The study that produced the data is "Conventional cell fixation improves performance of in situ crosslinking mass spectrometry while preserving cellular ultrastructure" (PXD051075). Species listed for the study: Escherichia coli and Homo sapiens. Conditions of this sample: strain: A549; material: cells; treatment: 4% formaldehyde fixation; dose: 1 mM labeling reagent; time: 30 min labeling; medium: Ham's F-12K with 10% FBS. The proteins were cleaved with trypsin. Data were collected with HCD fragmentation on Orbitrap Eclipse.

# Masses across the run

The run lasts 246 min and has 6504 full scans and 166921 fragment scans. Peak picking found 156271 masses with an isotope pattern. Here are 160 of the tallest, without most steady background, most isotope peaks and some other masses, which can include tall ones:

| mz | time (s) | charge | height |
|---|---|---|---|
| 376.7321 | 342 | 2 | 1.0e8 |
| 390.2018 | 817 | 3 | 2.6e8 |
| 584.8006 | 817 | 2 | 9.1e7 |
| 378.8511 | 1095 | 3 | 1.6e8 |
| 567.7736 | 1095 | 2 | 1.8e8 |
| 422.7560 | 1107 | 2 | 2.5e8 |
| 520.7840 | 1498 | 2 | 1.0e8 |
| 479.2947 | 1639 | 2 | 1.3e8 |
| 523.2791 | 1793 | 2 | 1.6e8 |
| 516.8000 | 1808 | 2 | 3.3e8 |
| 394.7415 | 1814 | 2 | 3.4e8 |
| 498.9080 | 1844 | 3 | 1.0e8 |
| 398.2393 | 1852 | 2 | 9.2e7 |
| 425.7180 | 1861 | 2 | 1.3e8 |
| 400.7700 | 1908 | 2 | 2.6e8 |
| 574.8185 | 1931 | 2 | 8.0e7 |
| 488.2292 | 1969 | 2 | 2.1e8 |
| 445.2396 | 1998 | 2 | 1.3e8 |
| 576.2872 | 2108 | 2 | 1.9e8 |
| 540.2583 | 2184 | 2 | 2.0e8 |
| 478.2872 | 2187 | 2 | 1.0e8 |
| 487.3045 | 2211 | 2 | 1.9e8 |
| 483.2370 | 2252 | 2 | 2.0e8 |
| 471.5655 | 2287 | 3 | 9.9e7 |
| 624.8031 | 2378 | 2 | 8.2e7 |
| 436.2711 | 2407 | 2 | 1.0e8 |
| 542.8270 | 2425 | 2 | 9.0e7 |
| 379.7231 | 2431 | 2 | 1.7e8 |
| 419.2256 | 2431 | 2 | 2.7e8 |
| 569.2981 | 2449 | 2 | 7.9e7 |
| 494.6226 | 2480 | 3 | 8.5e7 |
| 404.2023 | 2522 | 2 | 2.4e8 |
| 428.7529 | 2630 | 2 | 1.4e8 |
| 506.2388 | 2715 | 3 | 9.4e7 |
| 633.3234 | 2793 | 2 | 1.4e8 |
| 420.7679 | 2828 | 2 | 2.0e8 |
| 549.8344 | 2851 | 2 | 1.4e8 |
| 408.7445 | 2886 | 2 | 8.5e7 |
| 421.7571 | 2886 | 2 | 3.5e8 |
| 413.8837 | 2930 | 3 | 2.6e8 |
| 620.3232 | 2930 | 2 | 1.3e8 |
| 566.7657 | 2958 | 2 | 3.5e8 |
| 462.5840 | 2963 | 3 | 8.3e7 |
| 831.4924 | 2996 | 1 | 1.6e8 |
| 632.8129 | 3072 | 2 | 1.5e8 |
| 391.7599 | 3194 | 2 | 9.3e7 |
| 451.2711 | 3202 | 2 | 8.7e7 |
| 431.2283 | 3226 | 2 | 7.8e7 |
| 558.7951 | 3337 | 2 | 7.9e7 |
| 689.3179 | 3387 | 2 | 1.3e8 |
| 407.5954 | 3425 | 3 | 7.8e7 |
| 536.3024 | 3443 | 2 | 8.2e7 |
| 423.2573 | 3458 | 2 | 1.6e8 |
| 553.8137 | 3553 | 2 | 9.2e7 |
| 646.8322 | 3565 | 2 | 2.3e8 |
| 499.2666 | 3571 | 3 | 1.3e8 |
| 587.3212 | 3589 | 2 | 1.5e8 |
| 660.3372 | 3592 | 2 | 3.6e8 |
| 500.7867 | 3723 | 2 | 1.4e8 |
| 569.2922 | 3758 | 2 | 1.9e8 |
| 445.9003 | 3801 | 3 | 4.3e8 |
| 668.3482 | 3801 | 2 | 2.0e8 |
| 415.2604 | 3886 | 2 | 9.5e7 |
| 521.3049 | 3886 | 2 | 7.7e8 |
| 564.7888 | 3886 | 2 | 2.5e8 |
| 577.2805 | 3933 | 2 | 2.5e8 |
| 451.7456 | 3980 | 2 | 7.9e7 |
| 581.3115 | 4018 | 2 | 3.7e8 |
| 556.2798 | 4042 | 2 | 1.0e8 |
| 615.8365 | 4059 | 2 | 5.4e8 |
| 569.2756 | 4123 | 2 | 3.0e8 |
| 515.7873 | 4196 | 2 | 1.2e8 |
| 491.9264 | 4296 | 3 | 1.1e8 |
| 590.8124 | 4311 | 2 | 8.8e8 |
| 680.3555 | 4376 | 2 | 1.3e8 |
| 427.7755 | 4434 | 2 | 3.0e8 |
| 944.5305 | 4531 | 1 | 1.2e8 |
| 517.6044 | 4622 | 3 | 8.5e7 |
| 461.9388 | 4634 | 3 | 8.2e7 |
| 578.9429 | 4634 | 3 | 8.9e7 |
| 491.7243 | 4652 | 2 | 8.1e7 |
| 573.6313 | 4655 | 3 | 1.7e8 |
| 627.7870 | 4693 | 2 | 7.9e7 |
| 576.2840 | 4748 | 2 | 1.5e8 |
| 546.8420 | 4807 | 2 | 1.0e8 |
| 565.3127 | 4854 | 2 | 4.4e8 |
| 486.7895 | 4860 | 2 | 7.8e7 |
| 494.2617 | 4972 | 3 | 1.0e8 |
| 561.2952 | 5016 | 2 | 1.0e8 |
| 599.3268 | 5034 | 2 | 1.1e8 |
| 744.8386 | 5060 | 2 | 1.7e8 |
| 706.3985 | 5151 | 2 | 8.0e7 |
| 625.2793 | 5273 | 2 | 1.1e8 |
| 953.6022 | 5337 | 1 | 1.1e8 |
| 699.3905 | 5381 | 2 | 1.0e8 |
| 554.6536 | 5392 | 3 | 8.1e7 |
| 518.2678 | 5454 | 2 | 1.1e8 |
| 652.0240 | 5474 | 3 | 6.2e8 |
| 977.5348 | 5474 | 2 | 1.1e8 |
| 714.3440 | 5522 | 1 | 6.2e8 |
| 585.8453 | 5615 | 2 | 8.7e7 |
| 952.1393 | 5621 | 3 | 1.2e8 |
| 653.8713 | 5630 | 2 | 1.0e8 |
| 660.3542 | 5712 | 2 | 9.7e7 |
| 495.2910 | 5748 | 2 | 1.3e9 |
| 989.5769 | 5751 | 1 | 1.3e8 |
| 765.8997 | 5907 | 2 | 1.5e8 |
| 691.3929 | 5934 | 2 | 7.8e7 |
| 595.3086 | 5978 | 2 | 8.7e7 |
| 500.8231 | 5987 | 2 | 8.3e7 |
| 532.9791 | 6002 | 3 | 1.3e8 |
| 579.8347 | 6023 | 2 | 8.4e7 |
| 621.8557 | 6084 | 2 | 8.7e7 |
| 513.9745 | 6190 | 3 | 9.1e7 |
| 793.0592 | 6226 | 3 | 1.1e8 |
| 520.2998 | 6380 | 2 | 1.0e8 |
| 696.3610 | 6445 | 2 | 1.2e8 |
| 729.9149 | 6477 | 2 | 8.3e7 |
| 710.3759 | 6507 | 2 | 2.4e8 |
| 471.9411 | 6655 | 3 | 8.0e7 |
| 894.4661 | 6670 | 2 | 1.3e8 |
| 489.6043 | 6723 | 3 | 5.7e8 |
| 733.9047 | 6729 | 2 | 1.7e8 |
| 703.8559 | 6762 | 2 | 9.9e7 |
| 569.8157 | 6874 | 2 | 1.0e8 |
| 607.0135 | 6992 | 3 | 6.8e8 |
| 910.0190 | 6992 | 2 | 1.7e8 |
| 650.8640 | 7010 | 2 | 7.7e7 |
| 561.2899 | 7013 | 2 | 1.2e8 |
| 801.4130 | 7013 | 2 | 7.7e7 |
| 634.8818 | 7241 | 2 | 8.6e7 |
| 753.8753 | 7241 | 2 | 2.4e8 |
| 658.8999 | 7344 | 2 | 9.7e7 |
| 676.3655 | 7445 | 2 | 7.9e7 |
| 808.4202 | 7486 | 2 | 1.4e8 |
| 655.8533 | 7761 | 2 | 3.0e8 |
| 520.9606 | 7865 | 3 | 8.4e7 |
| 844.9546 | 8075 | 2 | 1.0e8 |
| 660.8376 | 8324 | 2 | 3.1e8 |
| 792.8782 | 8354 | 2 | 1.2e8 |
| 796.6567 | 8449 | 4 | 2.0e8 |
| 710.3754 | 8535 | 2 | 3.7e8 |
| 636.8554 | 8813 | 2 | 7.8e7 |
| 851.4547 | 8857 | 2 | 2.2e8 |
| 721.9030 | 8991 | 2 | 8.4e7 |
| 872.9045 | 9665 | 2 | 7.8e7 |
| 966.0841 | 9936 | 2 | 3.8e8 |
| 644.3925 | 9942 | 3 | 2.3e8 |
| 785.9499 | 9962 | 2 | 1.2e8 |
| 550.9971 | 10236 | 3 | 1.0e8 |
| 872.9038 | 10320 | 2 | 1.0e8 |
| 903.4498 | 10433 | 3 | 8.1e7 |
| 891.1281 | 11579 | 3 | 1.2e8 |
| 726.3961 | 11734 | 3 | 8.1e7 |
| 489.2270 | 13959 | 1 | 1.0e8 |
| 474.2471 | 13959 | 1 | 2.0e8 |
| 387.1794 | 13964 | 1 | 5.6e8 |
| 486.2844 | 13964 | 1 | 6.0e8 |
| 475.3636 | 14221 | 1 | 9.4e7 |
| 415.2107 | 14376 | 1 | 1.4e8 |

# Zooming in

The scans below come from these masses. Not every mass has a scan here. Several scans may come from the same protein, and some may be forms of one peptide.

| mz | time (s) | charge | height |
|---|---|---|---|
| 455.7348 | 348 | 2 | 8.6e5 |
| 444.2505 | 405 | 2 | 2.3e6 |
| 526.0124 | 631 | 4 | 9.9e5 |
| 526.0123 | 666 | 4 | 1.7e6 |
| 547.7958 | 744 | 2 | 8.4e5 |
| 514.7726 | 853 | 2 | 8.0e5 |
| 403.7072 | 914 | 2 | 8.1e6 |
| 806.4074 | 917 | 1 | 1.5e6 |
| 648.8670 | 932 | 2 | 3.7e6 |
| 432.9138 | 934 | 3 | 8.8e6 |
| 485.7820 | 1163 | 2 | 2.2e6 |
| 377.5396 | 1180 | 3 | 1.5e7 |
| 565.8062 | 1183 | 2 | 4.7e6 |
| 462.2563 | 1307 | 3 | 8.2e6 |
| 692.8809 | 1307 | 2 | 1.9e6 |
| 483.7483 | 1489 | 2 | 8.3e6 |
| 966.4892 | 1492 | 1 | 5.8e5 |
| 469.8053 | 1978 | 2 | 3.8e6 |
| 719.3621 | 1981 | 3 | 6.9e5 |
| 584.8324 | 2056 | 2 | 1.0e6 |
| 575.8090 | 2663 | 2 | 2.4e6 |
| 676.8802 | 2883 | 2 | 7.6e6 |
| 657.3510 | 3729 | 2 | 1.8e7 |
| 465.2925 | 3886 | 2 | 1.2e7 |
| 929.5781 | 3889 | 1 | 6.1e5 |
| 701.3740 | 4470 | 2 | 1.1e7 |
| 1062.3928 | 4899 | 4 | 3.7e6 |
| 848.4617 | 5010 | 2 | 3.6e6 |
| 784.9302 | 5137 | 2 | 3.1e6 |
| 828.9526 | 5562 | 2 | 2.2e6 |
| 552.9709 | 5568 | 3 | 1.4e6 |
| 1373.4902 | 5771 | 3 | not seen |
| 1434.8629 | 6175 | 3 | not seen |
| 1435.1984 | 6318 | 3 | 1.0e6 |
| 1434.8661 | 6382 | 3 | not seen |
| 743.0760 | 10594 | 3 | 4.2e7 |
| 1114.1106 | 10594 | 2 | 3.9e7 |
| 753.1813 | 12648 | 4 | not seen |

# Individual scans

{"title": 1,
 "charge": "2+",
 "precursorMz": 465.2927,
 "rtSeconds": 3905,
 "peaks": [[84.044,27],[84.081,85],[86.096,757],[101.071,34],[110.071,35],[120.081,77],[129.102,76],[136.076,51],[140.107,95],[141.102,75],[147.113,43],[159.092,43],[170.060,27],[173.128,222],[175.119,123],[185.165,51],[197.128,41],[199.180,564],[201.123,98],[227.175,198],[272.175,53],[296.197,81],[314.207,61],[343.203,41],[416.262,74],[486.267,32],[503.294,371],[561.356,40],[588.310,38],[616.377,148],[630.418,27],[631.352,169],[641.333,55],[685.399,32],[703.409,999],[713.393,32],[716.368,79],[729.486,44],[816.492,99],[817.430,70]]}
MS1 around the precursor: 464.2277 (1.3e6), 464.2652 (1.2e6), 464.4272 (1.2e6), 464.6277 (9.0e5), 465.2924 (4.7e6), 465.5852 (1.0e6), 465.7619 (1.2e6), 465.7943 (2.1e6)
Annotation: 703.41: y6, 86.10: imm. L/I, 199.18: a2, 503.29: y4, 173.13: LS-CO internal, 227.18: b2, 616.38: y5, 175.12: y1, 816.49: y7, 201.12: LS internal, 296.20: b3-H2O, 416.26: y3, 314.21: b3, 343.20: y6-H2O++, 685.40: y6-H2O, 486.27: y4-NH3
Sequence: LLSISGK(+56.03)R (90%)

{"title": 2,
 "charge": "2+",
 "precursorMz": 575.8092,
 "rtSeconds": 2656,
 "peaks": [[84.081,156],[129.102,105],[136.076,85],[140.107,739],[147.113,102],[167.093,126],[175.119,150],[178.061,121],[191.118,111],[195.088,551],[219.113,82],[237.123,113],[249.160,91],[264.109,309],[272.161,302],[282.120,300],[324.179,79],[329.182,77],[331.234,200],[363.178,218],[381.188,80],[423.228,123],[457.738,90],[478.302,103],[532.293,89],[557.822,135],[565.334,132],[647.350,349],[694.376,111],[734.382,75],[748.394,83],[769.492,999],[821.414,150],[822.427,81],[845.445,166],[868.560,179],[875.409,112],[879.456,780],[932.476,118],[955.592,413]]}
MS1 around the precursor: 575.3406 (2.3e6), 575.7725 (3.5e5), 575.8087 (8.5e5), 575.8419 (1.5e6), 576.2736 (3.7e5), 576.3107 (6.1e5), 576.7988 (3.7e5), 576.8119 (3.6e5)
Annotation: 879.46: y7, 272.16: b2, 331.23: y2, 84.08: imm. K-NH3, 565.33: y4, 694.38: y5, 129.10: y1-H2O, 478.30: y3, 147.11: y1, 532.29: y8++, 329.18: b3
Sequence: SK(+56.03)GQESFK(+56.03)K (90%)

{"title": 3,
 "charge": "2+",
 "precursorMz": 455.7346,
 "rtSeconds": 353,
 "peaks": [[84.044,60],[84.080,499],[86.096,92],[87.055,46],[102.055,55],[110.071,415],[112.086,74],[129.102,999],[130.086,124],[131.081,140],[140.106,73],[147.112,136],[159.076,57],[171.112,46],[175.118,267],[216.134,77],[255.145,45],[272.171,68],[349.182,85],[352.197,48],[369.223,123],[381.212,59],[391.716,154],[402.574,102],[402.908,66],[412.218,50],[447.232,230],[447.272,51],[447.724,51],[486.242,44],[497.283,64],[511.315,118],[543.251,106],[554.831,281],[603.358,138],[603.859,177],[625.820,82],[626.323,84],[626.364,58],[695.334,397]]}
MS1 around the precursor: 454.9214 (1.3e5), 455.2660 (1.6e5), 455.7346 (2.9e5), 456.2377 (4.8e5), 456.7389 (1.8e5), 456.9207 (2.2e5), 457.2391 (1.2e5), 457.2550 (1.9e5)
Annotation: 129.10: y1-H2O, 84.08: imm. K-NH3, 695.33: y6, 147.11: y1, 130.09: y1-NH3, 216.13: b2, 84.04: imm. E-H2O, 381.21: y3, 102.06: imm. E, 412.22: y7++, 255.15: b3-H2O
Sequence: SKGQESFK (99%)

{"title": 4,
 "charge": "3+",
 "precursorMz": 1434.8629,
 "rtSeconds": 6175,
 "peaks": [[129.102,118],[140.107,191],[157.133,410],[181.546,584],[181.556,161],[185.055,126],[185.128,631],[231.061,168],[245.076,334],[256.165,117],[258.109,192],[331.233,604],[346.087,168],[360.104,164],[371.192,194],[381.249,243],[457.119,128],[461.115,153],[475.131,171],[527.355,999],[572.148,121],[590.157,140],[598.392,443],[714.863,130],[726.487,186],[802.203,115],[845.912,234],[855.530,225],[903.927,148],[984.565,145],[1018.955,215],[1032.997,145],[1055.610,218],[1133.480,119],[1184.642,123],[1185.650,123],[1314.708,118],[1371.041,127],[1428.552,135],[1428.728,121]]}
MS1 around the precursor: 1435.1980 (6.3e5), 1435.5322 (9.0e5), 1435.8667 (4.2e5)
Annotation: 527.36: y4, 185.13: b2, 331.23: y2, 598.39: y5, 157.13: a2, 245.08: DE internal, 381.25: PVK(+56.03) internal, 845.91: y14++, 855.53: y7, 1055.61: y9, 371.19: b4, 258.11: AAD internal, 726.49: y6, 475.13: DEDD internal, 346.09: DDD internal, 231.06: DD internal, 360.10: DED internal, 461.12: DDDD internal, 984.57: y8, 714.86: y12++, 1185.65: y10 iso1, 1184.64: y10, 1428.73: y12, 1133.48: y19++, 129.10: y1-H2O, 256.17: b3
Sequence: LAADEDDDDDDEEDDDEDDDDDDFDDEEAEEKAPVK(+56.03)K (40%); anything else (60%)

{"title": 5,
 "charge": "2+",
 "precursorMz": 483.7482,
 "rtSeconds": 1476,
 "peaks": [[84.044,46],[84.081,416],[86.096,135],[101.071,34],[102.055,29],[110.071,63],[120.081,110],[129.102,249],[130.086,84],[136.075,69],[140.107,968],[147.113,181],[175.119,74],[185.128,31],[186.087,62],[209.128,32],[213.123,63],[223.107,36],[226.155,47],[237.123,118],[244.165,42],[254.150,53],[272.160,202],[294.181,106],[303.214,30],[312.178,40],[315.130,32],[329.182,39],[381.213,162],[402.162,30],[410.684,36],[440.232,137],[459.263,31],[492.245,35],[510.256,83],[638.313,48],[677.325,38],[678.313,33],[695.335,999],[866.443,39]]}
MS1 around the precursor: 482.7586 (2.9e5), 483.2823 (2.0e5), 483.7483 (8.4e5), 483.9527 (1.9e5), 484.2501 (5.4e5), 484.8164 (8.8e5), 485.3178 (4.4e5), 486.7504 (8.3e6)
Against scan 3, the neutral mass is about 56.03 Da heavier. Recurring here: scan 3's y1, y3 and y6. Moved by the same mass, divided by the ion's charge: scan 3's b2 to 272.16, y7++ to 440.23.
Annotation: 695.34: y6, 84.08: imm. K-NH3, 129.10: y1-H2O, 272.16: b2, 147.11: y1, 381.21: y3, 440.23: y7++, 120.08: imm. F, 294.18: y2, 130.09: y1-NH3, 510.26: y4, 186.09: GQ internal, 254.15: b2-H2O, 638.31: y5, 84.04: imm. E-H2O, 244.17: a2, 329.18: b3, 677.33: y6-H2O, 492.25: y4-H2O, 101.07: imm. Q, 678.31: y6-NH3, 315.13: GQE internal, 402.16: GQES internal, 102.06: imm. E
Sequence: SK(+56.03)GQESFK (90%)

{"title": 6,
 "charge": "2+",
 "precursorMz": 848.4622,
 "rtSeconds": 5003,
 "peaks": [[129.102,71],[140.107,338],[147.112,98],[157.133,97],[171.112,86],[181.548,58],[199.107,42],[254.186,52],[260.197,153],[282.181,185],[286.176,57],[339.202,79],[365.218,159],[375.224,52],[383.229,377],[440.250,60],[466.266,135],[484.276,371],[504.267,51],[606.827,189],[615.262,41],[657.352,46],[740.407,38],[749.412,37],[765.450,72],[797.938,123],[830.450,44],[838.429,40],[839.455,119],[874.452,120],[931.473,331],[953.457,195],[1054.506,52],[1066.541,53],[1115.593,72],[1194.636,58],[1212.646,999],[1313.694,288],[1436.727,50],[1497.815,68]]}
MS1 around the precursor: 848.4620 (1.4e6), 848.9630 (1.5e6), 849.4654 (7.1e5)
Annotation: 1212.65: y11, 383.23: b3, 484.28: b4, 931.47: y9, 1313.69: y12, 606.83: y11++, 282.18: PK(+56.03) internal, 365.22: b3-H2O, 260.20: y2, 466.27: b4-H2O, 797.94: y14++, 874.45: y8, 839.46: precursor-H2O++, 147.11: y1, 171.11: a2, 339.20: PK(+56.03)G internal, 765.45: b6, 1115.59: y10, 129.10: y1-H2O, 1497.82: y13, 440.25: TPK(+56.03)G internal, 1194.64: y11-H2O, 286.18: K(+56.03)T internal, 375.22: y3, 254.19: PK(+56.03)-CO internal, 504.27: y4, 1436.73: b13, 657.35: y12++, 199.11: b2, 615.26: PSSVED internal, 740.41: y13-H2O++, 749.41: y13++
Sequence: TPK(+56.03)TPK(+56.03)GPSSVEDIK (90%)

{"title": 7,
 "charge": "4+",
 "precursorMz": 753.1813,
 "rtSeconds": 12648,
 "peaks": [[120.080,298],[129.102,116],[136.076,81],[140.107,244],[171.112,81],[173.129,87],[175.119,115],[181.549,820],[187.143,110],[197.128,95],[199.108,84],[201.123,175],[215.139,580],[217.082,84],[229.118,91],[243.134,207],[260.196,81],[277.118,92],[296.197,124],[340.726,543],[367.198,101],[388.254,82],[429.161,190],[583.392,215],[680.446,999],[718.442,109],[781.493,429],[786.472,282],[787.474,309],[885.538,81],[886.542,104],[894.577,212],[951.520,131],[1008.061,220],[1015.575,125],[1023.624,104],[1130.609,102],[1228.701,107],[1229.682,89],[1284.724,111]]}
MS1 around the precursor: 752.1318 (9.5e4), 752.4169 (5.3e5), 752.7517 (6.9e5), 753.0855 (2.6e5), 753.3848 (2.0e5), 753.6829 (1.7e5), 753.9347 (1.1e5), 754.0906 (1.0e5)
Annotation: 680.45: y6, 215.14: TL internal, 340.73: y6++, 781.49: y7, 120.08: imm. F, 583.39: y5, 894.58: y8, 243.13: EI internal, 201.12: b2, 296.20: b3-H2O, 175.12: y1, 1284.72: y12, 187.14: TL-CO internal, 1228.70: b11, 1023.62: y9, 197.13: PV internal, 277.12: FE internal, 173.13: a2, 199.11: PT internal, 171.11: LG internal
Sequence: VTLATLK(+56.03)MSVQPTVSLGGFEITPPVVLR (35%); anything else (65%)

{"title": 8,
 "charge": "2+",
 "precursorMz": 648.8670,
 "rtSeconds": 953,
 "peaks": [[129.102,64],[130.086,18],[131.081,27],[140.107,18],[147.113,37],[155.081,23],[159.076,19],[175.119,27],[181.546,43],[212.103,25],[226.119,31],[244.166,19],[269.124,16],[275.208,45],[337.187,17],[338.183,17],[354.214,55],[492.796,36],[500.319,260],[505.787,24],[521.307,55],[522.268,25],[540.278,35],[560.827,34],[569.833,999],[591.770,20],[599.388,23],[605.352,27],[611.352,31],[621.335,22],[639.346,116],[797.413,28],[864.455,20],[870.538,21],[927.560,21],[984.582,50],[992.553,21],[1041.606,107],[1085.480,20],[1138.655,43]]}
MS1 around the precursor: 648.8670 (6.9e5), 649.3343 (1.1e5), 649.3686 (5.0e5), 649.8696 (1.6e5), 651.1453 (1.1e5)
Annotation: 569.83: y11++, 500.32: y4, 1041.61: y10, 129.10: y1-H2O, 521.31: y10++, 354.21: PQK internal, 984.58: y9, 275.21: y2, 1138.66: y11, 147.11: y1, 492.80: y9++, 540.28: PGGGSK(+56.03) internal, 560.83: y11-H2O++, 226.12: PQ internal, 797.41: b9, 131.08: a2, 605.35: y12++, 212.10: PGG internal, 155.08: PG internal, 599.39: y5, 927.56: y8, 870.54: y7, 159.08: b2, 130.09: y1-NH3, 269.12: PGGG internal
Sequence: SAPGGGSK(+56.03)VPQKK (85%); anything else (15%)

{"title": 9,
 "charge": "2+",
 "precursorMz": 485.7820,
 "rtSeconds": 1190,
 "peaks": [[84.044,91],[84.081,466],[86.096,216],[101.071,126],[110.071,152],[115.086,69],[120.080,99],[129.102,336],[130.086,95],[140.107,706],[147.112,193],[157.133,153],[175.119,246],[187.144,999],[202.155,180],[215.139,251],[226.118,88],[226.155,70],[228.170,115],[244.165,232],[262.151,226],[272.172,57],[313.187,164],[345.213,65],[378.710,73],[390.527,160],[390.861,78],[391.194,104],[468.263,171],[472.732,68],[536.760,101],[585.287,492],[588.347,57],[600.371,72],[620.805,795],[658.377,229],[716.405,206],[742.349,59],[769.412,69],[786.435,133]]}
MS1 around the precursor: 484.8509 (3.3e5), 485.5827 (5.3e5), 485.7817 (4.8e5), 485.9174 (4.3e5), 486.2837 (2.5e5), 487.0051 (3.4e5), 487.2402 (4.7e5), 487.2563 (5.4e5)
Annotation: 84.08: imm. K-NH3, 129.10: y1-H2O, 244.17: y2, 658.38: y5, 147.11: y1, 313.19: b2, 157.13: a1, 786.44: y6, 101.07: imm. Q, 130.09: y1-NH3, 84.04: imm. E-H2O, 226.16: y2-H2O, 769.41: y6-NH3, 345.21: y3
Sequence: K(+56.03)QEK(+56.03)TPK (90%)

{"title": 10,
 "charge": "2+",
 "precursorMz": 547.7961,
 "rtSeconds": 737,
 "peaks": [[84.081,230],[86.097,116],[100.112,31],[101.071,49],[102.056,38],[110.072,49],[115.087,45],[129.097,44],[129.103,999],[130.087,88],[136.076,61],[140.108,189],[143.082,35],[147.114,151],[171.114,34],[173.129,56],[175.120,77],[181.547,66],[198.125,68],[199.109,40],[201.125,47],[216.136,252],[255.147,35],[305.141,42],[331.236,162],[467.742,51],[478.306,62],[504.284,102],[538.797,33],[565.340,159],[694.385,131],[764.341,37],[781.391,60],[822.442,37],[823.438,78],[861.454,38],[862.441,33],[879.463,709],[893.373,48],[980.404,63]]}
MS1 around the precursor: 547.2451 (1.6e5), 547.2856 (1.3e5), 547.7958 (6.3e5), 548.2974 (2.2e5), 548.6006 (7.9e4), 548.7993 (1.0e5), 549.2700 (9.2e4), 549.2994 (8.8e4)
Relative to scan 2, this peptide measures about 56.03 Da lighter. Recurring here: that scan's y1, y2, y3, y4, y5 and y7. Moved by the same mass, divided by the ion's charge: scan 2's b2 to 216.14, y8++ to 504.28.
Annotation: 129.10: y1-H2O, 879.46: y7, 216.14: b2, 84.08: imm. K-NH3, 331.24: y2, 565.34: y4, 147.11: y1, 694.39: y5, 504.28: y8++, 130.09: y1-NH3, 198.13: b2-H2O, 478.31: y3, 101.07: imm. Q, 199.11: b2-NH3, 861.45: y7-H2O, 102.06: imm. E, 822.44: y6, 255.15: b3-H2O, 538.80: precursor-H2O++, 862.44: y7-NH3
Sequence: SKGQESFK(+56.03)K (90%)

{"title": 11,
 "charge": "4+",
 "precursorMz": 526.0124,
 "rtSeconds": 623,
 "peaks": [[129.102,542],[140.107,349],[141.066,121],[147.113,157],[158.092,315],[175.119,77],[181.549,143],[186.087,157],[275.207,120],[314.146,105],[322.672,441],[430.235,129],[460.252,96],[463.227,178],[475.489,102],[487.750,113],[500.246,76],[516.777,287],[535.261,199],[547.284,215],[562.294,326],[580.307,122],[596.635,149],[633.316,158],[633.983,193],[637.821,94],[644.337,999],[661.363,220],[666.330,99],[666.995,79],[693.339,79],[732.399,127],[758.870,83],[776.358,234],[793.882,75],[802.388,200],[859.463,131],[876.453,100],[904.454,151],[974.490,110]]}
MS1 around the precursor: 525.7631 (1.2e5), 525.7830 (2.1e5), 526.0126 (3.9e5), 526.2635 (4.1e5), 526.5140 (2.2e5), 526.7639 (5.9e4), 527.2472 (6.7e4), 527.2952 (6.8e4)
Annotation: 644.34: y6, 322.67: y6++, 158.09: a2, 547.28: y5, 802.39: y15++, 535.26: y15+++, 186.09: b2, 596.64: y16+++, 859.46: y8, 430.24: y8++, 580.31: y11++, 487.75: y9++, 974.49: y9, 314.15: b3, 460.25: y4, 637.82: y12++, 758.87: y14++, 693.34: y13-NH3++, 175.12: y1, 793.88: y15-NH3++
Sequence: NAQK(+56.03)SNQN(+0.98)GKDSKPSSTPR (90%)

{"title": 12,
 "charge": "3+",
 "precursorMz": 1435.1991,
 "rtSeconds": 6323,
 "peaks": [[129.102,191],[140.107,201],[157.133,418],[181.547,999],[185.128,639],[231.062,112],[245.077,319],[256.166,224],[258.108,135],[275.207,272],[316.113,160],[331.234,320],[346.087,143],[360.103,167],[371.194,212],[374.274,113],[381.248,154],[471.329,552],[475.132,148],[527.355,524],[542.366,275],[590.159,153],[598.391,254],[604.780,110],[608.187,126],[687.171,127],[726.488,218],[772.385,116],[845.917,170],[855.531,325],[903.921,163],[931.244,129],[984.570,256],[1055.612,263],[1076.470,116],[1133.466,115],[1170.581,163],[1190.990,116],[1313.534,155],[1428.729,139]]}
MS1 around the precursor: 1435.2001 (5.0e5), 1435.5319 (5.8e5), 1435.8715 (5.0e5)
Annotation: 185.13: b2, 471.33: y4, 157.13: a2, 855.53: y7, 245.08: DE internal, 542.37: y5, 275.21: y2, 1055.61: y9, 984.57: y8, 256.17: b3, 726.49: y6, 371.19: b4, 129.10: y1-H2O, 845.92: y14++, 360.10: DED internal, 316.11: ADE internal, 475.13: DEDD internal, 346.09: DDD internal, 1428.73: y12, 258.11: AAD internal, 1190.99: y20++, 772.39: y13++, 1133.47: y19++, 374.27: y3, 231.06: DD internal
Sequence: LAADEDDDDDDEEDDDEDDDDDDFDDEEAEEK(+56.03)APVKK at M+1 (35%); anything else (65%)

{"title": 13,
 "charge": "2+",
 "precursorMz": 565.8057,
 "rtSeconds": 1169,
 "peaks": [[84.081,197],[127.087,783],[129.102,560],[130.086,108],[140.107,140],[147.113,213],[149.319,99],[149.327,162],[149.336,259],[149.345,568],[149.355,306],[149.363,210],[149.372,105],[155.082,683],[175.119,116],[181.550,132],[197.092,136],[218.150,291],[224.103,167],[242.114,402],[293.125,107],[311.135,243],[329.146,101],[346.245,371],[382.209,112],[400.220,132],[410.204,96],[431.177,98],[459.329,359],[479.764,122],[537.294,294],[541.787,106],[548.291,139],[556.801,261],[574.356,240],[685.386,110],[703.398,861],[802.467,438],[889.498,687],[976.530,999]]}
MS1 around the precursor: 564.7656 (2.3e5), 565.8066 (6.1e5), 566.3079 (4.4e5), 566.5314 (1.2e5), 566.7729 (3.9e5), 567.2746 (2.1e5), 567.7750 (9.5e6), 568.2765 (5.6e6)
Annotation: 976.53: y9, 703.40: y6, 127.09: a2, 889.50: y8, 155.08: b2, 129.10: y1-H2O, 802.47: y7, 242.11: b3, 346.25: y3, 459.33: y4, 537.29: y10++, 218.15: y2, 556.80: precursor-H2O++, 311.14: b4-H2O, 574.36: y5, 147.11: y1, 84.08: imm. K-NH3, 224.10: b3-H2O, 479.76: y9-H2O++, 685.39: y6-H2O, 130.09: y1-NH3, 329.15: b4, 431.18: SVED internal, 410.20: b5-H2O
Sequence: GPSSVEDIKAK (99%)

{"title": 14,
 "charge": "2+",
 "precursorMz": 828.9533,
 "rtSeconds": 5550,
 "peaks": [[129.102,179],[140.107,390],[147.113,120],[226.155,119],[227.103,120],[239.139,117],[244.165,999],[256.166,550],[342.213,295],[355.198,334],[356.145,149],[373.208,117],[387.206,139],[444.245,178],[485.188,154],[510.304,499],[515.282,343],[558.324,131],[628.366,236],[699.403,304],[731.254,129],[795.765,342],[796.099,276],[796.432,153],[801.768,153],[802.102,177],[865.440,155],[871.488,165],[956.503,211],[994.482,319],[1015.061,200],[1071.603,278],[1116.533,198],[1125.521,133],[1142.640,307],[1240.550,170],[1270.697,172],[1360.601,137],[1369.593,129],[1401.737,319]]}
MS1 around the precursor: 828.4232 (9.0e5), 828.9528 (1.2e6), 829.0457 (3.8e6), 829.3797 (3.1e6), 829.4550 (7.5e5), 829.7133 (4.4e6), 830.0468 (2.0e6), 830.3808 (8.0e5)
Annotation: 244.17: y2, 256.17: b2, 355.20: GSLP internal, 1401.74: y13, 1142.64: y11, 1071.60: y10, 129.10: y1-H2O, 1270.70: y12, 871.49: y8, 387.21: b3, 558.32: y6, 147.11: y1, 226.16: y2-H2O, 239.14: b2-NH3
Sequence: AK(+56.03)MQASIEK(+56.03)GGSLPK (90%)

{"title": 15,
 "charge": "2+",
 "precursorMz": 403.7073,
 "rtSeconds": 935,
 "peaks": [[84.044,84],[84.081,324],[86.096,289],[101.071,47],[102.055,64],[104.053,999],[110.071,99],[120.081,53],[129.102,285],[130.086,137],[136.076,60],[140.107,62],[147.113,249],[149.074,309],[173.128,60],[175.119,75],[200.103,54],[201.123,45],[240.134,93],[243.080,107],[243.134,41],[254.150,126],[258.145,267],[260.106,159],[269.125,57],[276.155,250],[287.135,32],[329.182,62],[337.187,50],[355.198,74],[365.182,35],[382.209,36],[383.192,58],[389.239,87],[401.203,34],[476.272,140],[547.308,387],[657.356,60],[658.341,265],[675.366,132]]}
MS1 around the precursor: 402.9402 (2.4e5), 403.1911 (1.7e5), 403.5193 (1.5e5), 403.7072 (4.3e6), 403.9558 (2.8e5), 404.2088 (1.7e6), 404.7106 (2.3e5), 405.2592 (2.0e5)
Annotation: 104.05: imm. M, 547.31: y5, 84.08: imm. K-NH3, 86.10: imm. L/I, 129.10: y1-H2O, 258.15: y2-H2O, 658.34: y6-NH3, 276.16: y2, 147.11: y1, 260.11: b2, 476.27: y4, 130.09: y1-NH3, 675.37: y6, 243.08: b2-NH3, 389.24: y3, 84.04: imm. E-H2O, 102.06: imm. E, 329.18: y6-H2O++, 173.13: SI-CO internal, 657.36: y6-H2O, 269.13: QAS-H2O internal, 200.10: QA internal, 101.07: imm. Q, 201.12: SI internal, 243.13: IE internal, 401.20: ASIE internal, 287.14: QAS internal
Sequence: MQASIEK (99%)

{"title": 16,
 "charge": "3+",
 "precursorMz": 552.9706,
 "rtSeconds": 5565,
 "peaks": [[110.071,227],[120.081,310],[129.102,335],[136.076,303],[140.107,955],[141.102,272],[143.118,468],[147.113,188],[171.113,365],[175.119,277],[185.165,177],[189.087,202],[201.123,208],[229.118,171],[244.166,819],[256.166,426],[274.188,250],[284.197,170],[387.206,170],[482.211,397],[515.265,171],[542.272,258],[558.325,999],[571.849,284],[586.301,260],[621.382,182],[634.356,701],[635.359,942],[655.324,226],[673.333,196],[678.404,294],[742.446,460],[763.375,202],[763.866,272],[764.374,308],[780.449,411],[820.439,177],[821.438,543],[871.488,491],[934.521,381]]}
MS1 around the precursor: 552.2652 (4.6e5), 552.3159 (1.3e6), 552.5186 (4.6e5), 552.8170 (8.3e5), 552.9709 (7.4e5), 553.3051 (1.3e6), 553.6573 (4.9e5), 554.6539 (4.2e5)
The same neutral mass as scan 14, at another charge and at about the same time. Shared peaks include that scan's b2, b3, y1, y2, y6 and y8.
Annotation: 558.33: y6, 244.17: y2, 871.49: y8, 742.45: y7, 256.17: b2, 129.10: y1-H2O, 586.30: b5, 655.32: b6-H2O, 673.33: b6, 147.11: y1, 515.27: b4, 387.21: b3
Sequence: AK(+56.03)MQASIEK(+56.03)GGSLPK (85%); anything else (15%)

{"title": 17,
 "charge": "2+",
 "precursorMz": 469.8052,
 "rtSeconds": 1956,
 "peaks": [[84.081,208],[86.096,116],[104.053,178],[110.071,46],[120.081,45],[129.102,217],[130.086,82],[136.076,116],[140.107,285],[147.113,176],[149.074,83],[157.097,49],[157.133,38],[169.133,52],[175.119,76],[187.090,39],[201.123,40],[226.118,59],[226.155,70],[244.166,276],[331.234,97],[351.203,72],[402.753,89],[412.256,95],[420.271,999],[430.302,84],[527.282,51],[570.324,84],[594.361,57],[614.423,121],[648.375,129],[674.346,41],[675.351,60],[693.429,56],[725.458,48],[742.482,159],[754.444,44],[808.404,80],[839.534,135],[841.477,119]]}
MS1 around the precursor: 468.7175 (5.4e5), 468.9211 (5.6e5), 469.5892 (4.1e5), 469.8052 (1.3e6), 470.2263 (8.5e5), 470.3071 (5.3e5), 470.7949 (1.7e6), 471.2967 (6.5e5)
Annotation: 420.27: y6++, 129.10: y1-H2O, 84.08: imm. K-NH3, 147.11: y1, 742.48: y5, 839.53: y6, 614.42: y4, 430.30: y3, 130.09: y1-NH3, 594.36: PQK(+56.03)K(+56.03) internal, 693.43: b5, 169.13: a2, 725.46: y5-NH3
Sequence: VPQK(+56.03)K(+56.03)VK (90%)

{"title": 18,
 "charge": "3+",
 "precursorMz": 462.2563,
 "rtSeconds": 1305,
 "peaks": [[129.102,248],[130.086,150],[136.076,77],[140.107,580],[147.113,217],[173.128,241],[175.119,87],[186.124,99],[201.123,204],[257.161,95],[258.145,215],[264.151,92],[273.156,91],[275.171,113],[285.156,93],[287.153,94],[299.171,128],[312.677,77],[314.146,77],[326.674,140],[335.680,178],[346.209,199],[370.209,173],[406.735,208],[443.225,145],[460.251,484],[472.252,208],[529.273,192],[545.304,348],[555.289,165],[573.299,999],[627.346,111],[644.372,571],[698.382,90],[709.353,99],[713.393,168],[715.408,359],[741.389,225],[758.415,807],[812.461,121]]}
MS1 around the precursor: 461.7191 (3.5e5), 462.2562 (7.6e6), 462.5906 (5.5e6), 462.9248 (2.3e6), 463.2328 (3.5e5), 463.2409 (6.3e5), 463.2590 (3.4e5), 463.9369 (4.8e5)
Annotation: 573.30: b5, 644.37: y5, 460.25: y4, 715.41: y6, 545.30: a5, 129.10: y1-H2O, 173.13: a2, 741.39: b7, 147.11: y1, 258.15: y2-NH3, 406.74: y7++, 472.25: b4, 201.12: b2, 346.21: y3, 335.68: b6++, 370.21: AK(+56.03)N internal, 713.39: a7, 555.29: b5-H2O, 130.09: y1-NH3, 443.23: y4-NH3, 326.67: b6-H2O++, 299.17: K(+56.03)N internal, 812.46: y7, 275.17: y2, 627.35: y5-NH3, 257.16: y2-H2O, 287.15: b5++, 698.38: y6-NH3, 314.15: NAQ internal
Sequence: SIRDTPAK(+56.03)NAQK (90%)

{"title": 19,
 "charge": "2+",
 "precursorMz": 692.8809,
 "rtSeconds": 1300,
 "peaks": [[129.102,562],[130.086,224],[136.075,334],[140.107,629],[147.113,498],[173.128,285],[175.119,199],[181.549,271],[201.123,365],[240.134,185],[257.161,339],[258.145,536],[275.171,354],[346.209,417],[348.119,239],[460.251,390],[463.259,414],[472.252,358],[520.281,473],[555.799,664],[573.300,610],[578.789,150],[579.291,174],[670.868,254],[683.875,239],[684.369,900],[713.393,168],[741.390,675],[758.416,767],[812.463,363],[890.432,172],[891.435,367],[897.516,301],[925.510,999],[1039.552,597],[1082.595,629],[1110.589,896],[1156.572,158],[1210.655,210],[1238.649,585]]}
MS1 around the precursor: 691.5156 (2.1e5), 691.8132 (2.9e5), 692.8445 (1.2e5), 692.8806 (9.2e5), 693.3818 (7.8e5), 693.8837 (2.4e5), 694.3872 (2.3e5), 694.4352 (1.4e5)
Same neutral mass as scan 18, at another charge and at about the same time. Recurring here: that scan's b4, b5, b7, y1, y2, y3, y4 and y7.
Annotation: 925.51: b8, 684.37: precursor-NH3++, 1110.59: b10, 741.39: b7, 555.80: b10++, 1082.60: a10, 573.30: b5, 1039.55: b9, 1238.65: b11, 129.10: y1-H2O, 258.15: y2-NH3, 147.11: y1, 520.28: b9++, 346.21: y3, 463.26: b8++, 460.25: y4, 201.12: b2, 812.46: y7, 472.25: b4, 275.17: y2, 257.16: y2-H2O, 897.52: a8, 173.13: a2, 683.88: precursor-H2O++, 130.09: y1-NH3, 1210.66: a11, 713.39: a7
Sequence: SIRDTPAK(+56.03)NAQK (90%)

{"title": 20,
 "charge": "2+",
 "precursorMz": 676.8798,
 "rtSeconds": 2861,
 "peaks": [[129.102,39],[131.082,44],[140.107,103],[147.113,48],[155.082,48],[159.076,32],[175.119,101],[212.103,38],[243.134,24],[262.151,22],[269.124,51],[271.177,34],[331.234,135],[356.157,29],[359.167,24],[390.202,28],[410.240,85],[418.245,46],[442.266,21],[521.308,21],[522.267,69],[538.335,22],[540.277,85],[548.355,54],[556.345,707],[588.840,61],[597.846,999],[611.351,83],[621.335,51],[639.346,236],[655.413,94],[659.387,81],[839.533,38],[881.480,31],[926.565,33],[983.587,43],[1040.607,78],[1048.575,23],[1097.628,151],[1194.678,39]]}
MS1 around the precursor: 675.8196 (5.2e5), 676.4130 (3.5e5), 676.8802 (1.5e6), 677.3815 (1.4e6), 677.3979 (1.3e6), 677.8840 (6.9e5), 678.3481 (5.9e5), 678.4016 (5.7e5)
Relative to scan 8, this peptide measures about 56.03 Da heavier. The peaks in common include scan 8's b2 and y1. Moved by the same mass: that scan's y2 to 331.23, y4 to 556.35, y5 to 655.41, y7 to 926.57, y8 to 983.59.
Annotation: 597.85: y11++, 556.35: y4, 1097.63: y10, 331.23: y2, 655.41: y5, 410.24: PQK(+56.03) internal, 540.28: PGGGSK(+56.03) internal, 1040.61: y9, 588.84: y11-H2O++, 269.12: PGGG internal, 147.11: y1, 155.08: PG internal, 131.08: a2, 983.59: y8, 129.10: y1-H2O, 1194.68: y11, 212.10: PGG internal, 839.53: y6, 926.57: y7, 159.08: b2, 356.16: PGGGS internal, 390.20: b9-H2O++, 538.34: y4-H2O, 442.27: y3-NH3
Sequence: SAPGGGSK(+56.03)VPQK(+56.03)K (90%)

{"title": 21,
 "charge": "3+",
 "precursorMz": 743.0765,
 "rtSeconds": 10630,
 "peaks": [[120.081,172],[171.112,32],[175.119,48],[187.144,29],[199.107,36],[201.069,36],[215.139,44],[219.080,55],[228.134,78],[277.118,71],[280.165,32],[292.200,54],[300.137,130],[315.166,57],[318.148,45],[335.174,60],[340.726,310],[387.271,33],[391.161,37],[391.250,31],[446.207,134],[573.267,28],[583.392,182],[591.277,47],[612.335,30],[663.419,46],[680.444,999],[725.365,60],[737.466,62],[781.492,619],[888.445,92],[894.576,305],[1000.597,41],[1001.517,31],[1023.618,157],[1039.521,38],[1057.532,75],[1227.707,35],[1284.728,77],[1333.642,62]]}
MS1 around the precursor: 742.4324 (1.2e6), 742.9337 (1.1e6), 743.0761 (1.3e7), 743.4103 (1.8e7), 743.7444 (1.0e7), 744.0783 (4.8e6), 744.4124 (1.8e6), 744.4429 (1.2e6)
Annotation: 680.44: y6, 781.49: y7, 340.73: y6++, 894.58: y8, 583.39: y5, 120.08: imm. F, 1023.62: y9, 446.21: b4, 300.14: b3-H2O, 228.13: VQ internal, 1284.73: y12, 1057.53: b11, 277.12: FE internal, 1333.64: b13, 725.37: b7-H2O, 315.17: SVQ internal, 219.08: b2, 292.20: y5++, 175.12: y1, 663.42: y6-NH3, 318.15: b3, 215.14: IT internal, 1039.52: b11-H2O, 391.16: GGFE internal, 201.07: b2-H2O, 199.11: PT internal, 1227.71: y11, 387.27: y3, 171.11: LG internal, 391.25: y7++, 187.14: IT-CO internal
Sequence: MSVQPTVSLGGFEITPPVVLR (99%)

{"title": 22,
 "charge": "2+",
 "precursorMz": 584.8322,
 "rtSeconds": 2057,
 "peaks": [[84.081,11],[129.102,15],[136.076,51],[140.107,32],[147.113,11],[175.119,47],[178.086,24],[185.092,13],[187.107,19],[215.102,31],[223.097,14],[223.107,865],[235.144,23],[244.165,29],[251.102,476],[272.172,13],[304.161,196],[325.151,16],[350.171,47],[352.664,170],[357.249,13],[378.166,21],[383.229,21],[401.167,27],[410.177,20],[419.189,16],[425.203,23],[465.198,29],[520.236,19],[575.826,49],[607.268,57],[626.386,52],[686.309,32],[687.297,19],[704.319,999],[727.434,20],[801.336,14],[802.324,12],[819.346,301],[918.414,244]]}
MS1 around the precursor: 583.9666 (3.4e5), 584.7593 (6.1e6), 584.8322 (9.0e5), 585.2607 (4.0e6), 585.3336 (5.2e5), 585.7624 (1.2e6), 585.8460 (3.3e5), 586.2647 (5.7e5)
Annotation: 626.39: y5, 575.83: precursor-H2O++, 244.17: y2, 425.20: b3-NH3, 727.43: y6, 129.10: y1-H2O, 147.11: y1, 84.08: imm. K-NH3
Sequence: QEK(+56.03)TPK(+56.03)TPK (35%); anything else (65%)

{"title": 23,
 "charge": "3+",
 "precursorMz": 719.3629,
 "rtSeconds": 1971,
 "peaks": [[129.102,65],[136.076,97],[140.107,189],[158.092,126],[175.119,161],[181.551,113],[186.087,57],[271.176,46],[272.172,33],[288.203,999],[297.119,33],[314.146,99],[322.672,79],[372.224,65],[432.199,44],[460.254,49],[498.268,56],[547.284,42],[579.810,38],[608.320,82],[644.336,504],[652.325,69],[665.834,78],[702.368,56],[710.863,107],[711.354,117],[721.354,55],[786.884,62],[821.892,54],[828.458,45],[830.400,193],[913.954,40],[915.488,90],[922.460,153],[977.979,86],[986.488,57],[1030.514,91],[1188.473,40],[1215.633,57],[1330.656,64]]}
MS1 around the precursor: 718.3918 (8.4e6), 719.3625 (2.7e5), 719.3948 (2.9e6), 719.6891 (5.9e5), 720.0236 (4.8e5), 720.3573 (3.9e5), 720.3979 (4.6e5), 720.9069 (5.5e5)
Relative to scan 11, this peptide measures about 55.05 Da heavier. Recurring here: scan 11's b2, b3, y1, y4, y5, y6 and y6++.
Annotation: 644.34: y6, 175.12: y1, 158.09: a2, 314.15: b3, 1030.51: y9, 915.49: y8, 608.32: y11++, 322.67: y6++, 1215.63: y11, 186.09: b2, 498.27: b4, 460.25: y4, 828.46: y7, 547.28: y5, 579.81: y10++, 272.17: y2, 297.12: b3-NH3
Sequence: NAQK(+56.03)SNQNGKDSK(+56.03)PSSTPR (90%)

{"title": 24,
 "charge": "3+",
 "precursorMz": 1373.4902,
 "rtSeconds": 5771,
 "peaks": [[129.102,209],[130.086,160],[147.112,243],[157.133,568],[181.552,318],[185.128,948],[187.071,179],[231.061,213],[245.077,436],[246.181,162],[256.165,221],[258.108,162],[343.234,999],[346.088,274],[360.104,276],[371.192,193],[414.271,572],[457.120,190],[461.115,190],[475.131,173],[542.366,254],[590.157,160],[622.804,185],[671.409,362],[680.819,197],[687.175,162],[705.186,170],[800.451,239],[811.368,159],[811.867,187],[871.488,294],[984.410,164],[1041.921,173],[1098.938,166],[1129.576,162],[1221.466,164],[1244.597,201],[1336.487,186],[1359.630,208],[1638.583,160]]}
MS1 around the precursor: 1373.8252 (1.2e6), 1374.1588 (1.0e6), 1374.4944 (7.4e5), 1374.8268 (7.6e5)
Annotation: 343.23: y3, 185.13: b2, 414.27: y4, 157.13: a2, 245.08: DE internal, 671.41: y6, 871.49: y8, 360.10: DED internal, 346.09: DDD internal, 542.37: y5, 147.11: y1, 800.45: y7, 256.17: b3, 231.06: DD internal, 129.10: y1-H2O, 1359.63: y12, 1244.60: y11, 371.19: b4, 461.12: DDDD internal, 811.87: y14++ iso1, 622.80: y11++, 187.07: AD internal, 475.13: DEDD internal, 1098.94: y19++, 246.18: y2, 1129.58: y10, 258.11: AAD internal, 130.09: y1-NH3, 811.37: y14++
Sequence: LAADEDDDDDDEEDDDEDDDDDDFDDEEAEEKAPVK (90%)

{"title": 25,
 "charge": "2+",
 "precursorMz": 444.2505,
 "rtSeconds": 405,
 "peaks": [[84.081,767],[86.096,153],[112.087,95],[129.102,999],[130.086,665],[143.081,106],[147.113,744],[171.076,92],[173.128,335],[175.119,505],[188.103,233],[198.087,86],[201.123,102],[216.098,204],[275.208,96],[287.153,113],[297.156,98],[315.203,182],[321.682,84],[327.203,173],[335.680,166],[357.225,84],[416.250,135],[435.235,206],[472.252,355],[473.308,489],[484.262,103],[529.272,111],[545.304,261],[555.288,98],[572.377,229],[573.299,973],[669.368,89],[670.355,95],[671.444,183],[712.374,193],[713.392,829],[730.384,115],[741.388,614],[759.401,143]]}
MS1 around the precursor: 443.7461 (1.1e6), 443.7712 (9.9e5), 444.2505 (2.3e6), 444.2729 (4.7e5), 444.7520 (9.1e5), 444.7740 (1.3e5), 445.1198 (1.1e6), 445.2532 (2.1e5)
Relative to scan 18, this peptide measures about 497.26 Da lighter. The peaks in common include that scan's b2, b4, b5, b5++, b6++, b7 and y1. Moved by the same mass: scan 18's y7 to 315.20 (y3 here).
Annotation: 129.10: y1-H2O, 573.30: b5, 713.39: a7, 84.08: imm. K-NH3, 147.11: y1, 130.09: y1-NH3, 741.39: b7, 472.25: b4, 173.13: a2, 315.20: y3, 335.68: b6++, 86.10: imm. L/I, 416.25: y4, 287.15: b5++, 201.12: b2, 555.29: b5-H2O, 670.36: b6, 112.09: imm. R-NH3, 669.37: y6-H2O, 357.23: b3
Sequence: SIRDTPAK (99%)
Another precursor seems to contribute: RGQAALDR [z=2] - 175.12: y1, 484.26: b5, 545.30: y5, 712.37: b7, 730.38: y7

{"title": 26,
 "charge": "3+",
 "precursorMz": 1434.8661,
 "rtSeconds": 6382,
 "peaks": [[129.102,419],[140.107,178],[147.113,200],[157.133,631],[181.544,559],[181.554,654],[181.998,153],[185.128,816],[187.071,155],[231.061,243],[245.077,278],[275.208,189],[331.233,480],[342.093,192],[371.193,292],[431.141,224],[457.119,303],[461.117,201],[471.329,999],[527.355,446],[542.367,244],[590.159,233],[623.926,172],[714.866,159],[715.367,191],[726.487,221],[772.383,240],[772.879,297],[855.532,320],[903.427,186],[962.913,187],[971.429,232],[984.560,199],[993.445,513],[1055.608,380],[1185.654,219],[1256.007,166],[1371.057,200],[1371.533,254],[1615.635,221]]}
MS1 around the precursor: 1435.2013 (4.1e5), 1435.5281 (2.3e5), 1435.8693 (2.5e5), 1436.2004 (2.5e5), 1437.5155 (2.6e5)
Annotation: 471.33: y4, 185.13: b2, 157.13: a2, 129.10: y1-H2O, 1055.61: y9, 855.53: y7, 772.88: y13++ iso1, 371.19: b4, 245.08: DE internal, 542.37: y5, 231.06: DD internal, 772.38: y13++, 431.14: ADED internal, 726.49: y6, 461.12: DDDD internal, 147.11: y1, 715.37: y12++ iso1, 275.21: y2, 903.43: y15++, 714.87: y12++, 187.07: AD internal
Sequence: LAADEDDDDDDEEDDDEDDDDDDFDDEEAEEK(+56.03)APVKK (40%); anything else (60%)

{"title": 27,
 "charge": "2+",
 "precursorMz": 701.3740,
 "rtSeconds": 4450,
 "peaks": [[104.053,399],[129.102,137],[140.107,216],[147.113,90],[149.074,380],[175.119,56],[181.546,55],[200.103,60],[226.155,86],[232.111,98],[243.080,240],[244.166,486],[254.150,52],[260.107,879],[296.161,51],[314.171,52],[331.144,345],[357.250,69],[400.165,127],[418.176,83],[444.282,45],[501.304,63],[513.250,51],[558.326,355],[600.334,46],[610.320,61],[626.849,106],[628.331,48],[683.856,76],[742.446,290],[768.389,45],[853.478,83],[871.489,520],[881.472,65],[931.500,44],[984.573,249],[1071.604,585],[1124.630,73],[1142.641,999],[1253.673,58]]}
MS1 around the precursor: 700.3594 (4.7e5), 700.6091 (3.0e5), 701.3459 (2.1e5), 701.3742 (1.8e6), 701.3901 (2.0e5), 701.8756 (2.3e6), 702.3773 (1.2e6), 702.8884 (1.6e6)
Relative to scan 16, this peptide measures about 255.16 Da lighter. Recurring here: that scan's y1, y2, y6, y7 and y8. Moved by the same mass: that scan's b4 to 260.11 (b2 here), b5 to 331.14 (b3 here), b6 to 418.18 (b4 here).
Annotation: 1142.64: y11, 260.11: b2, 1071.60: y10, 871.49: y8, 244.17: y2, 104.05: imm. M, 558.33: y6, 331.14: b3, 742.45: y7, 984.57: y9, 243.08: b2-NH3, 129.10: y1-H2O, 400.17: b4-H2O, 626.85: y12-H2O++, 232.11: a2, 147.11: y1, 226.16: y2-H2O, 418.18: b4, 853.48: y8-H2O, 1124.63: y11-H2O, 357.25: y3, 501.30: y5, 200.10: QA internal, 1253.67: y12-NH3, 314.17: EK(+56.03) internal, 513.25: b5-H2O, 296.16: EK(+56.03)-H2O internal, 444.28: y4
Sequence: MQASIEK(+56.03)GGSLPK (90%)

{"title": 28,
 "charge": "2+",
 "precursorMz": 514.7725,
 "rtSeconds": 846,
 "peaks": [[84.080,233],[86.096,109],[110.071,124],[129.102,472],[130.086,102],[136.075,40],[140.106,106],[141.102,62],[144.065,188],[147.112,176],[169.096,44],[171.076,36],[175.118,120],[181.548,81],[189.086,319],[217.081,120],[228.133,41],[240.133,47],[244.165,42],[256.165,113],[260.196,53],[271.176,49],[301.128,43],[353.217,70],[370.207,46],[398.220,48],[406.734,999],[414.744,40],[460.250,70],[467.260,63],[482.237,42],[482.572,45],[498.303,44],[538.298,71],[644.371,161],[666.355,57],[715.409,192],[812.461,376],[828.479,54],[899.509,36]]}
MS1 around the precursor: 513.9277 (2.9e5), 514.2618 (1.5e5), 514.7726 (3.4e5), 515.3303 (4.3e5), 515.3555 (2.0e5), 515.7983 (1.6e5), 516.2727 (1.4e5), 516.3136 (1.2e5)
Compared with scan 18, the neutral mass is about 356.22 Da lighter. Shared peaks include that scan's y1, y4, y5, y6, y7 and y7++. Moved by the same mass: scan 18's b5 to 217.08 (b2 here).
Annotation: 406.73: y7++, 129.10: y1-H2O, 812.46: y7, 189.09: a2, 84.08: imm. K-NH3, 715.41: y6, 147.11: y1, 644.37: y5, 217.08: b2, 256.17: AK(+56.03) internal, 130.09: y1-NH3, 538.30: PAK(+56.03)NA internal, 460.25: y4, 353.22: PAK(+56.03) internal, 467.26: PAK(+56.03)N internal, 141.10: PA-CO internal, 666.36: PAK(+56.03)NAQ internal, 398.22: y7-NH3++, 370.21: AK(+56.03)N internal, 169.10: PA internal
Sequence: DTPAK(+56.03)NAQK (90%)

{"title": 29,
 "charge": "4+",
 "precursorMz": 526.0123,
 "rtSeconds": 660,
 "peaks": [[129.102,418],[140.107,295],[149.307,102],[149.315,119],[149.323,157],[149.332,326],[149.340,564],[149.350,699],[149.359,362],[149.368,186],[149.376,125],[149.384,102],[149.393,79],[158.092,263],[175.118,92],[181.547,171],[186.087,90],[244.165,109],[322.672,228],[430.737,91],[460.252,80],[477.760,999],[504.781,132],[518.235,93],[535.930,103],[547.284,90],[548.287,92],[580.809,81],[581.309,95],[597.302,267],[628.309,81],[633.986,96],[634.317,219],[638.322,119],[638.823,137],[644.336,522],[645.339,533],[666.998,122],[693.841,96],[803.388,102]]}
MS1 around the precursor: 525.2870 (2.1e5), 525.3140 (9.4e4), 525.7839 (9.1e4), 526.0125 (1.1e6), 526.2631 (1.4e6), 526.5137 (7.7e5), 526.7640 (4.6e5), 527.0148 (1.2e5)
Annotation: 644.34: y6, 158.09: a2, 322.67: y6++, 175.12: y1, 186.09: b2, 547.28: y5, 460.25: y4
Sequence: NAQKSNQN(+0.98)GK(+56.03)DSKPSSTPR (30%); anything else (70%)

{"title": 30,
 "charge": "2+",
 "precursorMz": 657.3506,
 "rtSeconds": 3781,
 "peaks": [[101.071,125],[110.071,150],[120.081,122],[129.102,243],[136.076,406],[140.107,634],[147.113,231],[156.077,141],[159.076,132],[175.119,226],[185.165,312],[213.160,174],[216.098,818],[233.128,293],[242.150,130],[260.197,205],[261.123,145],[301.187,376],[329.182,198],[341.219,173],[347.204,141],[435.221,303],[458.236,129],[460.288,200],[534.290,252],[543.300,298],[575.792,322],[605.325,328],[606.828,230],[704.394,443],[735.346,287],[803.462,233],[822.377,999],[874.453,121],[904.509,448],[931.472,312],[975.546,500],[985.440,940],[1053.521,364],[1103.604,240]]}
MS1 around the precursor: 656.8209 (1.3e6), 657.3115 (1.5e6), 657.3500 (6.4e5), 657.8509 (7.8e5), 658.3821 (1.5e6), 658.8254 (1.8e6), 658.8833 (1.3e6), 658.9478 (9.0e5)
Annotation: 931.47: y9, 129.10: y1-H2O, 147.11: y1, 606.83: y11++, 260.20: y2, 874.45: y8
Sequence: TPK(+56.03)GPSSVEDIK (40%); anything else (60%)

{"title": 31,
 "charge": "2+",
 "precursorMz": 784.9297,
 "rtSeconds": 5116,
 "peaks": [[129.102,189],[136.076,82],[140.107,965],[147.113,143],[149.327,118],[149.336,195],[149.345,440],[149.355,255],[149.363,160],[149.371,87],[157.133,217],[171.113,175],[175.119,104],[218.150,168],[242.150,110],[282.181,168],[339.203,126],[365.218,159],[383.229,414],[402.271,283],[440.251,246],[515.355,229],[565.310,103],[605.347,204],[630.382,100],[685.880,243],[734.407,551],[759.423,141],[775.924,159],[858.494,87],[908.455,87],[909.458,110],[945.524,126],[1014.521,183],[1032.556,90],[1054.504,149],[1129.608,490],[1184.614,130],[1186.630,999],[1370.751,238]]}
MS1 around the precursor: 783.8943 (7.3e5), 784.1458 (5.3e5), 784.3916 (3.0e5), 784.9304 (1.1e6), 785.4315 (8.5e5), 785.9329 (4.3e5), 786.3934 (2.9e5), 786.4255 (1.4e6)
Annotation: 1186.63: y11, 734.41: y13++, 1129.61: y10, 383.23: b3, 402.27: y3, 440.25: b4, 685.88: y12++, 1370.75: y12, 515.36: y4, 129.10: y1-H2O, 171.11: a2, 218.15: y2, 282.18: PK(+56.03) internal, 775.92: precursor-H2O++, 365.22: b3-H2O, 1054.50: b10, 147.11: y1, 759.42: y6, 945.52: y8, 339.20: PK(+56.03)G internal, 242.15: K(+56.03)G internal, 565.31: y10++, 630.38: y5, 1032.56: y9, 858.49: y7
Sequence: TPK(+56.03)GPSSVEDIK(+56.03)AK (90%)

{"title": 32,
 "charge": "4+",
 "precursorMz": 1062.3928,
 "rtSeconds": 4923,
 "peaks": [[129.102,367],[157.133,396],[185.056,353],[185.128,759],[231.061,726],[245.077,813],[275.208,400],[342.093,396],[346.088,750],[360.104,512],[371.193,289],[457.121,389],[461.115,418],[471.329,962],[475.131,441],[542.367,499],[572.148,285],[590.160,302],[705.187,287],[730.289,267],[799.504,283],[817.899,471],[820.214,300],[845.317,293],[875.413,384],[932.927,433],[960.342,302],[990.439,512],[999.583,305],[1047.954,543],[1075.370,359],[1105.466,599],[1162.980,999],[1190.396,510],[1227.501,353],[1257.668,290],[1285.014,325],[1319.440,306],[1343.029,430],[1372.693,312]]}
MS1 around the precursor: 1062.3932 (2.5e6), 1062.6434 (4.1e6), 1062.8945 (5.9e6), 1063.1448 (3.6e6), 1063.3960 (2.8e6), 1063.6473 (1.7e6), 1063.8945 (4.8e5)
Against scan 24, this peptide measures about 128.09 Da heavier. Shared peaks include that scan's b2 and b4. Shifted by that mass: that scan's y1 to 275.21 (y2 here), y3 to 471.33 (y4 here), y4 to 542.37 (y5 here), y6 to 799.50 (y7 here), y8 to 999.58 (y9 here).
Annotation: 1162.98: y20++, 471.33: y4, 245.08: DE internal, 185.13: b2, 346.09: DDD internal, 231.06: DD internal, 1105.47: y19++, 1047.95: y18++, 360.10: DED internal, 990.44: y17++, 1190.40: b11, 542.37: y5, 817.90: y14++, 475.13: DEDD internal, 932.93: y16++, 461.12: DDDD internal, 275.21: y2, 157.13: a2, 342.09: DED-H2O internal, 875.41: y15++, 129.10: y1-H2O, 1075.37: b10, 1227.50: y21++, 1285.01: y22++, 1372.69: y12, 1319.44: b12, 999.58: y9, 960.34: b9, 845.32: b8, 1257.67: y11, 371.19: b4, 799.50: y7, 730.29: b7
Sequence: LAADEDDDDDDEEDDDEDDDDDDFDDEEAEEKAPVKK (99%)

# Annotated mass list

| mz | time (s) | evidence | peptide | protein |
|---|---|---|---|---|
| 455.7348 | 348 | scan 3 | SKGQESFK | NPM1 |
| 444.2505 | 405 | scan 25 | SIRDTPAK | NPM1 |
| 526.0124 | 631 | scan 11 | NAQK(+56.03)SNQN(+0.98)GKDSKPSSTPR | NPM1 |
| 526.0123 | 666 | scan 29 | NAQKSNQN(+0.98)GK(+56.03)DSKPSSTPR (only a guess) | NPM1, if the peptide is right |
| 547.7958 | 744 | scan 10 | SKGQESFK(+56.03)K | NPM1 |
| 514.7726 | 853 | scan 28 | DTPAK(+56.03)NAQK | NPM1 |
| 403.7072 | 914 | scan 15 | MQASIEK | NPM1 |
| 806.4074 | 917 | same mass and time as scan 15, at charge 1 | MQASIEK | NPM1 |
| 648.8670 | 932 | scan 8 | SAPGGGSK(+56.03)VPQKK | NPM1 |
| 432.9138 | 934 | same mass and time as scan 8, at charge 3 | SAPGGGSK(+56.03)VPQKK | NPM1 |
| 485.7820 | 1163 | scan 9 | K(+56.03)QEK(+56.03)TPK | NPM1 (or a close relative) |
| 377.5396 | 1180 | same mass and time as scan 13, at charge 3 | GPSSVEDIKAK | NPM1 |
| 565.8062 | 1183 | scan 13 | GPSSVEDIKAK | NPM1 |
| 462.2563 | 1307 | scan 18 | SIRDTPAK(+56.03)NAQK | NPM1 |
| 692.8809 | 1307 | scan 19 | SIRDTPAK(+56.03)NAQK | NPM1 |
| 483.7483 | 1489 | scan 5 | SK(+56.03)GQESFK | NPM1 |
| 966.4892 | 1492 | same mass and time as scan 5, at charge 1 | SK(+56.03)GQESFK | NPM1 |
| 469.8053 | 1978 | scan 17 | VPQK(+56.03)K(+56.03)VK | NPM1 |
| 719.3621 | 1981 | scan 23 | NAQK(+56.03)SNQNGKDSK(+56.03)PSSTPR | NPM1 |
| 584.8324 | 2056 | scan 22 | QEK(+56.03)TPK(+56.03)TPK (only a guess) | NPM1, if the peptide is right |
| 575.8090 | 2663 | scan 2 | SK(+56.03)GQESFK(+56.03)K | NPM1 |
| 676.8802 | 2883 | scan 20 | SAPGGGSK(+56.03)VPQK(+56.03)K | NPM1 |
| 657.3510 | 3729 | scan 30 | TPK(+56.03)GPSSVEDIK (only a guess) | NPM1, if the peptide is right |
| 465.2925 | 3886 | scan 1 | LLSISGK(+56.03)R | NPM1 |
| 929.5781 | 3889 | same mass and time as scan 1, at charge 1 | LLSISGK(+56.03)R | NPM1 |
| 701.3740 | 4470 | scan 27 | MQASIEK(+56.03)GGSLPK | NPM1 |
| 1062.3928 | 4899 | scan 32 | LAADEDDDDDDEEDDDEDDDDDDFDDEEAEEKAPVKK | NPM1 |
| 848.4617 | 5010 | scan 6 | TPK(+56.03)TPK(+56.03)GPSSVEDIK | NPM1 |
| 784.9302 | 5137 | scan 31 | TPK(+56.03)GPSSVEDIK(+56.03)AK | NPM1 |
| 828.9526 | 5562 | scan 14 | AK(+56.03)MQASIEK(+56.03)GGSLPK | NPM1 |
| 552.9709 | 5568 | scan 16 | AK(+56.03)MQASIEK(+56.03)GGSLPK | NPM1 |
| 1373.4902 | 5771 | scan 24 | LAADEDDDDDDEEDDDEDDDDDDFDDEEAEEKAPVK | NPM1 |
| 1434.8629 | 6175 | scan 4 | LAADEDDDDDDEEDDDEDDDDDDFDDEEAEEKAPVK(+56.03)K (only a guess) | NPM1, if the peptide is right |
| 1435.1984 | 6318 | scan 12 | LAADEDDDDDDEEDDDEDDDDDDFDDEEAEEK(+56.03)APVKK at M+1 (only a guess) | NPM1, if the peptide is right |
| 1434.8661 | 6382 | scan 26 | LAADEDDDDDDEEDDDEDDDDDDFDDEEAEEK(+56.03)APVKK (only a guess) | NPM1, if the peptide is right |
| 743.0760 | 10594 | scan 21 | MSVQPTVSLGGFEITPPVVLR | NPM1 |
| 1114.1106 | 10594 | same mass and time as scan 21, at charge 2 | MSVQPTVSLGGFEITPPVVLR | NPM1 |
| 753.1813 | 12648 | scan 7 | VTLATLK(+56.03)MSVQPTVSLGGFEITPPVVLR (only a guess) | NPM1, if the peptide is right |

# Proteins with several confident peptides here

- Scans 1, 2, 3, 5, 6, 8, 9, 10, 11, 13, 14, 15, 16, 17, 18, 19, 20, 21, 23, 24, 25, 27, 28, 31 and 32: 19 peptides of Nucleophosmin (NPM1, P06748). These scans cover residues 81-101 and 135-263 of its 294 residues. 1 of the peptides could also come from a close relative. Scans 4, 7, 12, 22, 26, 29 and 30 may belong here too.